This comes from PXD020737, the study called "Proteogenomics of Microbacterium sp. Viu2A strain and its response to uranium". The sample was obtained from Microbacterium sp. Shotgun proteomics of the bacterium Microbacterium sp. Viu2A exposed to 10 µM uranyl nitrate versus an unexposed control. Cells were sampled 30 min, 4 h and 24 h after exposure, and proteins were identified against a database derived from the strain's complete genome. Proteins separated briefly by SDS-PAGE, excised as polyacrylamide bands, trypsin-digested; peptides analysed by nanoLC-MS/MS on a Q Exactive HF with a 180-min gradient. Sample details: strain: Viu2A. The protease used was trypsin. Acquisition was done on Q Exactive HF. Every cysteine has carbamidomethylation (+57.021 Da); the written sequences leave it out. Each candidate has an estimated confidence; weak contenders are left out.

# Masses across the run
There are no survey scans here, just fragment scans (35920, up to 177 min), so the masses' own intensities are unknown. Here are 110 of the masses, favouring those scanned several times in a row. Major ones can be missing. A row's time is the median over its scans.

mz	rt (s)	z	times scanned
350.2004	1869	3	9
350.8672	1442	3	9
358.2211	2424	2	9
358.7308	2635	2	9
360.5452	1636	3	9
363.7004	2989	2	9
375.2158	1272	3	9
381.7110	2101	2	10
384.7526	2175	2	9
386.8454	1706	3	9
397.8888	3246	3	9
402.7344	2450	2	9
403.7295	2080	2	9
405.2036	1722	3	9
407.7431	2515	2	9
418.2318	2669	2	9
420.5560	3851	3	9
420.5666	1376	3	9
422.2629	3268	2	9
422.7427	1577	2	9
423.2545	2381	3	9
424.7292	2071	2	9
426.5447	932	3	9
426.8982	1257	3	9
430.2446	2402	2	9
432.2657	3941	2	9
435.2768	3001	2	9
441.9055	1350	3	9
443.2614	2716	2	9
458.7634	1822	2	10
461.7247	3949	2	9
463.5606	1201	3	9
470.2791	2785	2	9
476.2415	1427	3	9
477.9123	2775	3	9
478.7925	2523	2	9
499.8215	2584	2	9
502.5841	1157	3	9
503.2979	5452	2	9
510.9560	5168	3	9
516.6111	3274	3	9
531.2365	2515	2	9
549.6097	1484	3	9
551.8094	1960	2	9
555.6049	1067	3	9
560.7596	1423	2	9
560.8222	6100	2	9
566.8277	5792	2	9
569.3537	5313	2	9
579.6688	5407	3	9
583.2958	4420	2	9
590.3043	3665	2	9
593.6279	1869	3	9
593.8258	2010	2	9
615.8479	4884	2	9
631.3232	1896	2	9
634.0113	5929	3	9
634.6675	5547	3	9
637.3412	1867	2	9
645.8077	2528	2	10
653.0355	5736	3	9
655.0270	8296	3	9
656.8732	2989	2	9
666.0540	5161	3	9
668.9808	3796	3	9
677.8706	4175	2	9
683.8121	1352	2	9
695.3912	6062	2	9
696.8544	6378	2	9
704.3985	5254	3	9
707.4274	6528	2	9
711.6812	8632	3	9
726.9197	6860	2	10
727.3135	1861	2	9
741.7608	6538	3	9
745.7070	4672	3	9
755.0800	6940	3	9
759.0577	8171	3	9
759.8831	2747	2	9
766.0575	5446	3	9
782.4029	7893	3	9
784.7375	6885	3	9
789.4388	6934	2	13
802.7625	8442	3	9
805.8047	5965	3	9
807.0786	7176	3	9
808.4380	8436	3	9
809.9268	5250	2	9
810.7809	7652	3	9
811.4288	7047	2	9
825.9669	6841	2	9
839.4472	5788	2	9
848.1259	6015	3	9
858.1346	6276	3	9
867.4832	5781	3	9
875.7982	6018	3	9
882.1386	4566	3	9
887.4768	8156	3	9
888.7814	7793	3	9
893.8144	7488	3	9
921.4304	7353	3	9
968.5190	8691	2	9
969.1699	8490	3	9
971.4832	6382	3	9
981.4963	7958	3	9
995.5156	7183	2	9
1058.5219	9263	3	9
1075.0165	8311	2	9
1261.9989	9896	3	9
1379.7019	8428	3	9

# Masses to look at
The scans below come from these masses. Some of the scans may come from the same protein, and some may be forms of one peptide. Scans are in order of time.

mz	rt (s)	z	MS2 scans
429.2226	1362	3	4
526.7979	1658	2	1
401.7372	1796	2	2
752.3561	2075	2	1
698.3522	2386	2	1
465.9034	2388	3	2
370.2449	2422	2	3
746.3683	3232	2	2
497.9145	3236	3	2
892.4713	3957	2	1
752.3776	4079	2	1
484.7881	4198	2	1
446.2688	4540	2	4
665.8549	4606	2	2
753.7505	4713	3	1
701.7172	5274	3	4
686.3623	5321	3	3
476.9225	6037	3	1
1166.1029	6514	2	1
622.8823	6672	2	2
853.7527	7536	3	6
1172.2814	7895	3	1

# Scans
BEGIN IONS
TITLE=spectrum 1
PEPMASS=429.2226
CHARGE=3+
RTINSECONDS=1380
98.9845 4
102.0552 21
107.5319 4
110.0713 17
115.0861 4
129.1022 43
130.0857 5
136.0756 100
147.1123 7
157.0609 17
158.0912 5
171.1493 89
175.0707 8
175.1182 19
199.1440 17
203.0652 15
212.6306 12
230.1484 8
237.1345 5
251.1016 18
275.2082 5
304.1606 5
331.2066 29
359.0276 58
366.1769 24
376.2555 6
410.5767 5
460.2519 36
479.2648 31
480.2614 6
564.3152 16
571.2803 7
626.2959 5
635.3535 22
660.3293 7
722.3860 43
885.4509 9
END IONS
Proposed sequence: VVSDYSAGMTKK
Certainty: 90%
Protein: ATP-binding cassette domain-containing protein (PWF71_05685, A0AAJ5VDD9, Microbacterium maritypicum)
Marked peaks:
  147.1123 y1
  275.2082 y2
  376.2555 y3
  564.3152 y5
  635.3535 y6
  722.3860 y7
  885.4509 y8
  199.1440 b2
  129.1022 y1-18
  130.0857 y1-17
  171.1493 a2
  175.0707 int SD-28
  203.0652 int SD
  230.1484 int TK
  251.1016 int YS
  136.0756 imm. Y

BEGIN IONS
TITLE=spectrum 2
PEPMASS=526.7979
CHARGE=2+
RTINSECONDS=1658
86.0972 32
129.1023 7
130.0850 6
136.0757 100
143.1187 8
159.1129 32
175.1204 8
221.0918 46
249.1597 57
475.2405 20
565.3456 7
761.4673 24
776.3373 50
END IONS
Proposed sequence: YGAPVYVRK
Certainty: 90%
Protein: 4-hydroxy-3-methylbut-2-enyl diphosphate reductase (NMQ05_12080, A0ACD4B2R6, Microbacterium maritypicum)
Marked peaks:
  565.3456 y4
  761.4673 y6
  221.0918 b2
  129.1023 y1-18
  130.0850 y1-17
  136.0757 imm. Y

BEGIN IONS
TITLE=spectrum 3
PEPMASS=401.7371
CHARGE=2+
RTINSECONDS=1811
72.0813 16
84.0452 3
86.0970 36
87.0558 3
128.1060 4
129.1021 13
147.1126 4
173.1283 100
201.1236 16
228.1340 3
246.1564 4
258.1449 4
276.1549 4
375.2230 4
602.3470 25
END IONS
Proposed sequence: SIAGVVEK
Certainty: 99%
Protein: Lysine--tRNA ligase (lysS, A0ACD4B866, Microbacterium maritypicum)
Marked peaks:
  147.1126 y1
  276.1549 y2
  375.2230 y3
  602.3470 y6
  201.1236 b2
  129.1021 y1-18
  258.1449 y2-18
  173.1283 a2
  228.1340 int AGV
  72.0813 imm. V
  84.0452 imm. E-18
  86.0970 imm. L/I

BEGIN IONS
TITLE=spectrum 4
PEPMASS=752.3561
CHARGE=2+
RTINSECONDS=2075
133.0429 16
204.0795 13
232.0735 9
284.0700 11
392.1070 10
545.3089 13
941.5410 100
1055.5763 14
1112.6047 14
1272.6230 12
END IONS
Proposed sequence: CACGNPTVVATTPR
Certainty: 90%
Protein: DUF501 domain-containing protein (F6W70_05095, A0AAD3ZZR4, Microbacterium maritypicum)
Marked peaks:
  545.3089 y5
  941.5410 y9
  1055.5763 y10
  1112.6047 y11
  1272.6230 y12
  232.0735 b2
  392.1070 b3
  133.0429 a1
  204.0795 a2

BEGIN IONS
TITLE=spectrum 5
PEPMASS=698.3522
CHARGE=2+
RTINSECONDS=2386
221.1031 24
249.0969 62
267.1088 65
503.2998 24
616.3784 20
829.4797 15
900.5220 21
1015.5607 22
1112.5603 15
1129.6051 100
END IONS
Proposed sequence: EHNDANVISIGAR
Certainty: 99%
Protein: Ribose-5-phosphate isomerase (NMQ05_09360, A0ACD4B1J0, Microbacterium maritypicum)
Marked peaks:
  503.2998 y5
  616.3784 y6
  829.4797 y8
  900.5220 y9
  1015.5607 y10
  1129.6051 y11
  267.1088 b2
  1112.5603 y11-17
  249.0969 b2-18

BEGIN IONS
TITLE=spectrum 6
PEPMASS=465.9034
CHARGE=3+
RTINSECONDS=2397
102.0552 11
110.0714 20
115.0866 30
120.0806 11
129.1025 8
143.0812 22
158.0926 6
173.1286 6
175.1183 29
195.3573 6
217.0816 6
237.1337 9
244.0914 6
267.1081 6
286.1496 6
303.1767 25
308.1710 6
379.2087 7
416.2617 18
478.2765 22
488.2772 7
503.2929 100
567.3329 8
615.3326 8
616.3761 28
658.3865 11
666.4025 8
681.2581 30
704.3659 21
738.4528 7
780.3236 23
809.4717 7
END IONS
The same neutral mass as scan 5, in a different charge state and at about the same time. The peaks in common include that scan's b2, y5 and y6.
Proposed sequence: EHNDANVISIGAR
Certainty: 99%
Protein: Ribose-5-phosphate isomerase (NMQ05_09360, A0ACD4B1J0, Microbacterium maritypicum)
Marked peaks:
  175.1183 y1
  303.1767 y3
  416.2617 y4
  503.2929 y5
  616.3761 y6
  267.1081 b2
  681.2581 b6
  780.3236 b7
  158.0926 y1-17
  286.1496 y3-17
  102.0552 a1
  110.0714 imm. H

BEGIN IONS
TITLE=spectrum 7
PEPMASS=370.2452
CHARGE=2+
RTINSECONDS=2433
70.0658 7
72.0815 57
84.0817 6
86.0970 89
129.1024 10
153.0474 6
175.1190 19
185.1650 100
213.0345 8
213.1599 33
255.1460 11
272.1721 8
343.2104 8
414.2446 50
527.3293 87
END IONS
Proposed sequence: VLLAAPR
Certainty: 95%
Protein: 4-hydroxy-3-methylbut-2-enyl diphosphate reductase (NMQ05_12080, A0ACD4B2R6, Microbacterium maritypicum)
Marked peaks:
  175.1190 y1
  272.1721 y2
  343.2104 y3
  414.2446 y4
  527.3293 y5
  213.1599 b2
  255.1460 y2-17
  185.1650 a2
  70.0658 imm. P
  72.0815 imm. V
  86.0970 imm. L/I

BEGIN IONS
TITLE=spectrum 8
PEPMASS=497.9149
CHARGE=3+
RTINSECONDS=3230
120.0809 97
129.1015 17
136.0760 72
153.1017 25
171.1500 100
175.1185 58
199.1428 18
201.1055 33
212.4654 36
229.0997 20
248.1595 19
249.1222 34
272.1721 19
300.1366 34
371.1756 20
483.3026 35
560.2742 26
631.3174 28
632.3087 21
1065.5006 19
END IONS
Proposed sequence: VVPMAAYEAEQQR
Certainty: 90%
Protein: Membrane protein insertase YidC (yidC, A0AAD3ZX60, Microbacterium maritypicum)
Marked peaks:
  175.1185 y1
  560.2742 y4
  631.3174 y5
  1065.5006 y9
  199.1428 b2
  171.1500 a2
  201.1055 int PM-28
  229.0997 int PM
  300.1366 int PMA
  371.1756 int PMAA
  136.0760 imm. Y

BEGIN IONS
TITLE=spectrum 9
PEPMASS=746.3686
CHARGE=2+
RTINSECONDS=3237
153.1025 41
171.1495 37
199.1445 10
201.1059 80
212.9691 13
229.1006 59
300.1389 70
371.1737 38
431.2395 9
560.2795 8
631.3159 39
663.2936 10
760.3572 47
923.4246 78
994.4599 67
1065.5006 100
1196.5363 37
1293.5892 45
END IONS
Same neutral mass as scan 8, in a different charge state and at about the same time. Shared peaks include scan 8's b2, y4, y5 and y9.
Proposed sequence: VVPMAAYEAEQQR
Certainty: 99%
Protein: Membrane protein insertase YidC (yidC, A0AAD3ZX60, Microbacterium maritypicum)
Marked peaks:
  431.2395 y3
  560.2795 y4
  631.3159 y5
  760.3572 y6
  923.4246 y7
  994.4599 y8
  1065.5006 y9
  1196.5363 y10
  1293.5892 y11
  199.1445 b2
  171.1495 a2
  201.1059 int PM-28
  229.1006 int PM
  300.1389 int PMA
  371.1737 int PMAA

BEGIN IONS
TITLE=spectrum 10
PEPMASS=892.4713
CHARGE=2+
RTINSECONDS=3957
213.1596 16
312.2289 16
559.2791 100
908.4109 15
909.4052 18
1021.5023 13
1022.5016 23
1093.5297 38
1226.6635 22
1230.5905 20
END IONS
Proposed sequence: VIVAATHAIFSDPASER
Certainty: 90%
Protein: Ribose-phosphate diphosphokinase (NMQ05_06000, A0ACD4B9B2, Microbacterium maritypicum)
Marked peaks:
  559.2791 y5
  908.4109 y8
  1021.5023 y9
  213.1596 b2
  312.2289 b3

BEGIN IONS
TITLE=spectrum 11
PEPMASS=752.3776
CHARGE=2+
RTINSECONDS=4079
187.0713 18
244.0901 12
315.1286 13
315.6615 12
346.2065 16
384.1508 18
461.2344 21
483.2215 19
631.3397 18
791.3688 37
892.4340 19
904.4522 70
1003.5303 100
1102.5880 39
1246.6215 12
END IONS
Proposed sequence: ADAGSVVICGIDQAK
Certainty: 99%
Protein: ATP-binding cassette domain-containing protein (PWF71_05685, A0AAJ5VDD9, Microbacterium maritypicum)
Marked peaks:
  346.2065 y3
  461.2344 y4
  631.3397 y6
  791.3688 y7
  904.4522 y8
  1003.5303 y9
  1102.5880 y10
  187.0713 b2
  315.1286 b4
  384.1508 b5-18
  483.2215 b6-18
  244.0901 int DQ

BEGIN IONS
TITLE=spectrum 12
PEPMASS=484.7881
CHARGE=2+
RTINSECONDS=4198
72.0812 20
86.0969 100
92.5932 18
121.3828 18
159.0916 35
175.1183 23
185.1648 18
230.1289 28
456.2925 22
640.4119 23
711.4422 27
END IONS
Proposed sequence: WAALAPIAR
Certainty: 99%
Protein: Aldehyde dehydrogenase (F6W70_04235, A0AAD3ZZM3, Microbacterium maritypicum)
Marked peaks:
  175.1183 y1
  456.2925 y4
  640.4119 y6
  711.4422 y7
  230.1289 a2
  86.0969 imm. L/I
  159.0916 imm. W

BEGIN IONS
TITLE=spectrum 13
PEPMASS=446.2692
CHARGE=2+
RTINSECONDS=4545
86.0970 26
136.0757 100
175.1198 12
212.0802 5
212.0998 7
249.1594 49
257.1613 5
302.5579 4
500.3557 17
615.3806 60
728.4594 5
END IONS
Proposed sequence: YLDLIVR
Certainty: 98%
Protein: Lysine--tRNA ligase (lysS, A0ACD4B866, Microbacterium maritypicum)
Marked peaks:
  175.1198 y1
  500.3557 y4
  615.3806 y5
  728.4594 y6
  257.1613 y2-17
  249.1594 a2
  86.0970 imm. L/I
  136.0757 imm. Y

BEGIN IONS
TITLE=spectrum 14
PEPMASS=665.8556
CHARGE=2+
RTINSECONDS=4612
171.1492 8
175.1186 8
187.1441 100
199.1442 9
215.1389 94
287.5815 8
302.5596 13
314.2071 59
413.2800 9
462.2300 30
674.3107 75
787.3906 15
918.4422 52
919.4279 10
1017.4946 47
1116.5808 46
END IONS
Proposed sequence: TIVVMIPDTGER
Certainty: 99%
Protein: Cysteine synthase A (cysK, A0ACD4B229, Microbacterium maritypicum)
Marked peaks:
  175.1186 y1
  462.2300 y4
  674.3107 y6
  787.3906 y7
  918.4422 y8
  1017.4946 y9
  1116.5808 y10
  215.1389 b2
  314.2071 b3
  413.2800 b4
  187.1441 a2
  171.1492 int VV-28
  199.1442 int VV

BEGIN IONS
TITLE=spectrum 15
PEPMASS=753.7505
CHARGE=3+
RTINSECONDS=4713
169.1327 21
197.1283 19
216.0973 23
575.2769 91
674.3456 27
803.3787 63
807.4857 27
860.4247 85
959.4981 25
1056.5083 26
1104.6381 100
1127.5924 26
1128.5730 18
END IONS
Proposed sequence: RADAGGGAFPVGVPVTHTIPALR
Certainty: 60%
Lower-ranked matches: none of these (prob. 40%)
Protein: Lysine--tRNA ligase (lysS, A0ACD4B866, Microbacterium maritypicum), if the peptide is right
Marked peaks:
  807.4857 y7
  1104.6381 y10
  803.3787 b9
  1056.5083 b12

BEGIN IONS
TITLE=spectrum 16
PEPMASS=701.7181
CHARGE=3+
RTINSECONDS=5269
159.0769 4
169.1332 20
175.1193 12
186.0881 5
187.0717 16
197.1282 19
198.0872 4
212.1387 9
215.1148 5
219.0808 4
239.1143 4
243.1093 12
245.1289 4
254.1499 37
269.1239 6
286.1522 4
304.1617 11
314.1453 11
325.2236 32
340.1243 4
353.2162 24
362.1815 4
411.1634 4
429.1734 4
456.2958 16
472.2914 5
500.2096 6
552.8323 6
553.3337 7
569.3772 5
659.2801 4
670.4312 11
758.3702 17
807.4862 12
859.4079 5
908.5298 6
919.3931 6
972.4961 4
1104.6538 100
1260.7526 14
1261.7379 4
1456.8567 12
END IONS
Proposed sequence: ADAGGGAFPVGVPVTHTIPALR
Certainty: 99%
Protein: Lysine--tRNA ligase (lysS, A0ACD4B866, Microbacterium maritypicum)
Marked peaks:
  175.1193 y1
  456.2958 y4
  569.3772 y5
  670.4312 y6
  807.4862 y7
  908.5298 y8
  1104.6538 y10
  552.8323 y10(2+)
  1260.7526 y12
  1456.8567 y14
  187.0717 b2
  429.1734 b6
  500.2096 b7
  411.1634 b6-18
  159.0769 a2
  169.1332 int PV-28
  186.0881 int AGG
  197.1282 int PV
  243.1093 int AGGG
  245.1289 int FP
  254.1499 int PVG
  353.2162 int PVGV
  553.3337 y10(2+) iso1
Likely interfering peptide: THQYELM[Oxidation]VILTPEIDER, 3+, precursor 701.68. Ions: b2 239.1143, y2 304.1617, b5 659.2801, y6 758.3702, b7 919.3931, y8 972.4961

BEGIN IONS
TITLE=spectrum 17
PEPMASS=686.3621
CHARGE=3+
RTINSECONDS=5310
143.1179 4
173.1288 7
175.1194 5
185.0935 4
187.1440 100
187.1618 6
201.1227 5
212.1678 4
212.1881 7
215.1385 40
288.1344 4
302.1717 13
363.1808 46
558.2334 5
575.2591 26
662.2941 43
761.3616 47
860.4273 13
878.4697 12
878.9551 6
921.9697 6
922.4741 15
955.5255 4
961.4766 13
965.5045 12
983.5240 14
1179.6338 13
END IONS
Proposed sequence: TLSPADREILTVVSPDMGR
Certainty: 99%
Protein: Ribose-phosphate diphosphokinase (NMQ05_06000, A0ACD4B9B2, Microbacterium maritypicum)
Marked peaks:
  175.1194 y1
  363.1808 y3
  575.2591 y5
  288.1344 y5(2+)
  662.2941 y6
  761.3616 y7
  860.4273 y8
  961.4766 y9
  921.9697 y17(2+)
  215.1385 b2
  302.1717 b3
  983.5240 b9
  558.2334 y5-17
  965.5045 b9-18
  1179.6338 b11-18
  187.1440 a2
  955.5255 a9
  173.1288 int LS-28
  185.0935 int SP
  201.1227 int LS

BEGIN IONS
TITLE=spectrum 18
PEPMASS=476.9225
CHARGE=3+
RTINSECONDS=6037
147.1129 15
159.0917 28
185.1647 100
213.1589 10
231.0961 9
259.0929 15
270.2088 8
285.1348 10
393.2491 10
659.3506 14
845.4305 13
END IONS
Proposed sequence: LVEELWEHFVK
Certainty: 99%
Protein: Lysine--tRNA ligase (lysS, A0ACD4B866, Microbacterium maritypicum)
Marked peaks:
  147.1129 y1
  393.2491 y3
  659.3506 y5
  845.4305 y6
  213.1589 b2
  185.1647 a2
  231.0961 int EE-28
  259.0929 int EE
  285.1348 int HF
  159.0917 imm. W

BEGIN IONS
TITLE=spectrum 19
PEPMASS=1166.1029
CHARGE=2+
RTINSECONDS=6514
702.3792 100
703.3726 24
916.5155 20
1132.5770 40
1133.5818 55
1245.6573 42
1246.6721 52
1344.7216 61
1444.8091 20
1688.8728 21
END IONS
Proposed sequence: LQDSSIDEVVITDTIPLTESR
Certainty: 90%
Protein: Ribose-phosphate diphosphokinase (NMQ05_06000, A0ACD4B9B2, Microbacterium maritypicum)
Marked peaks:
  702.3792 y6
  916.5155 y8
  1132.5770 y10
  1245.6573 y11
  1344.7216 y12
  1133.5818 y10 iso1

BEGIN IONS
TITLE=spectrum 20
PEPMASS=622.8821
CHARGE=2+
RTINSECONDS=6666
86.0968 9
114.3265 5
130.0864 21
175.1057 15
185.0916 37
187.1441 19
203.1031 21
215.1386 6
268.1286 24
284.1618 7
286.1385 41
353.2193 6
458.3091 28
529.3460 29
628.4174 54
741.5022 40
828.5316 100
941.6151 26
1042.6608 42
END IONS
Proposed sequence: TTTLSIVAGLLR
Certainty: 99%
Protein: ATP-binding cassette domain-containing protein (PWF71_05685, A0AAJ5VDD9, Microbacterium maritypicum)
Marked peaks:
  458.3091 y4
  529.3460 y5
  628.4174 y6
  741.5022 y7
  828.5316 y8
  941.6151 y9
  1042.6608 y10
  203.1031 b2
  185.0916 b2-18
  286.1385 b3-18
  175.1057 a2
  187.1441 int TL-28
  215.1386 int TL
  86.0968 imm. L/I

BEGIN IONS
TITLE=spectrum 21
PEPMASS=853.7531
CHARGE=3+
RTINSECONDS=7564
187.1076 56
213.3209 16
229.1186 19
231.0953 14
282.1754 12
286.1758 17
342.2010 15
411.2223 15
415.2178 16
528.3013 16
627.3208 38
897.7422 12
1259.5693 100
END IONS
Proposed sequence: SVVELILTEMGQPADAYDHVTDR
Certainty: 90%
Protein: dTDP-glucose 4,6-dehydratase (rfbB, A0AAJ5V9M6, Microbacterium maritypicum)
Marked peaks:
  627.3208 y5
  1259.5693 y11
  187.1076 b2
  286.1758 b3
  415.2178 b4
  528.3013 b5
  229.1186 int VE
  231.0953 int TE
  342.2010 int VEL

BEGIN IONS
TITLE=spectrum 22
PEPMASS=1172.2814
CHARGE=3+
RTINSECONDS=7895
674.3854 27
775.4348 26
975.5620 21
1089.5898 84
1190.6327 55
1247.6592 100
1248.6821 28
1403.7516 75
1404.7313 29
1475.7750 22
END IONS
Proposed sequence: ETTAQEILRDTDGAVDILVAGVGTGGTVTGTGQALK
Certainty: 60%
Lower-ranked matches: none of these (prob. 40%)
Protein: Cysteine synthase A (cysK, A0ACD4B229, Microbacterium maritypicum), if the peptide is right
Marked peaks:
  674.3854 y7
  775.4348 y8
  1089.5898 y12
  1190.6327 y13
  1247.6592 y14
  1403.7516 y16

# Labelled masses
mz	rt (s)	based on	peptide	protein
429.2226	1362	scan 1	VVSDYSAGMTKK	ATP-binding cassette domain-containing protein (A0AAJ5VDD9)
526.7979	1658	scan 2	YGAPVYVRK	4-hydroxy-3-methylbut-2-enyl diphosphate reductase (A0ACD4B2R6)
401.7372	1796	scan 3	SIAGVVEK	lysS
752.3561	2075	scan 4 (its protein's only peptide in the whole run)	CACGNPTVVATTPR	DUF501 domain-containing protein (A0AAD3ZZR4) (rests on one peptide)
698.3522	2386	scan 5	EHNDANVISIGAR	Ribose-5-phosphate isomerase (A0ACD4B1J0)
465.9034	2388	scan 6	EHNDANVISIGAR	Ribose-5-phosphate isomerase (A0ACD4B1J0)
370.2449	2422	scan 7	VLLAAPR	4-hydroxy-3-methylbut-2-enyl diphosphate reductase (A0ACD4B2R6)
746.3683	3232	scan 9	VVPMAAYEAEQQR	yidC
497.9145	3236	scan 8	VVPMAAYEAEQQR	yidC
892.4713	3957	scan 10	VIVAATHAIFSDPASER	Ribose-phosphate diphosphokinase (A0ACD4B9B2)
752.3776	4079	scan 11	ADAGSVVICGIDQAK	ATP-binding cassette domain-containing protein (A0AAJ5VDD9)
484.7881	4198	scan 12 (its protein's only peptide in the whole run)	WAALAPIAR	Aldehyde dehydrogenase (A0AAD3ZZM3) (rests on one peptide)
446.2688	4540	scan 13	YLDLIVR	lysS
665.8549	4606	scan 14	TIVVMIPDTGER	cysK
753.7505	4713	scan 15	RADAGGGAFPVGVPVTHTIPALR (uncertain)	lysS, if the peptide is right
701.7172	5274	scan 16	ADAGGGAFPVGVPVTHTIPALR	lysS
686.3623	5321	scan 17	TLSPADREILTVVSPDMGR	Ribose-phosphate diphosphokinase (A0ACD4B9B2)
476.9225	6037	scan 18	LVEELWEHFVK	lysS
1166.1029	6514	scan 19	LQDSSIDEVVITDTIPLTESR	Ribose-phosphate diphosphokinase (A0ACD4B9B2)
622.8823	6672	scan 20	TTTLSIVAGLLR	ATP-binding cassette domain-containing protein (A0AAJ5VDD9)
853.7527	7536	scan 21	SVVELILTEMGQPADAYDHVTDR	rfbB
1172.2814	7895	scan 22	ETTAQEILRDTDGAVDILVAGVGTGGTVTGTGQALK (uncertain)	cysK, if the peptide is right

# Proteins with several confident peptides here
- Scans 1, 11 and 20: 3 peptides of ATP-binding cassette domain-containing protein (PWF71_05685, A0AAJ5VDD9, Microbacterium maritypicum). These scans cover residues 437-463 and 525-536 of its 646 residues.
- Scans 2 and 7: 2 peptides of 4-hydroxy-3-methylbut-2-enyl diphosphate reductase (NMQ05_12080, A0ACD4B2R6, Microbacterium maritypicum). These scans cover residues 34-40 and 60-68 of its 359 residues.
- Scans 3, 13, 16 and 18: 4 peptides of Lysine--tRNA ligase (lysS, A0ACD4B866, Microbacterium maritypicum). These scans cover residues 40-61, 180-186, 380-390 and 415-422 of its 510 residues. Scan 15 may belong here too.
- Scans 10, 17 and 19: 3 peptides of Ribose-phosphate diphosphokinase (NMQ05_06000, A0ACD4B9B2, Microbacterium maritypicum). These scans cover residues 182-200 and 272-309 of its 344 residues.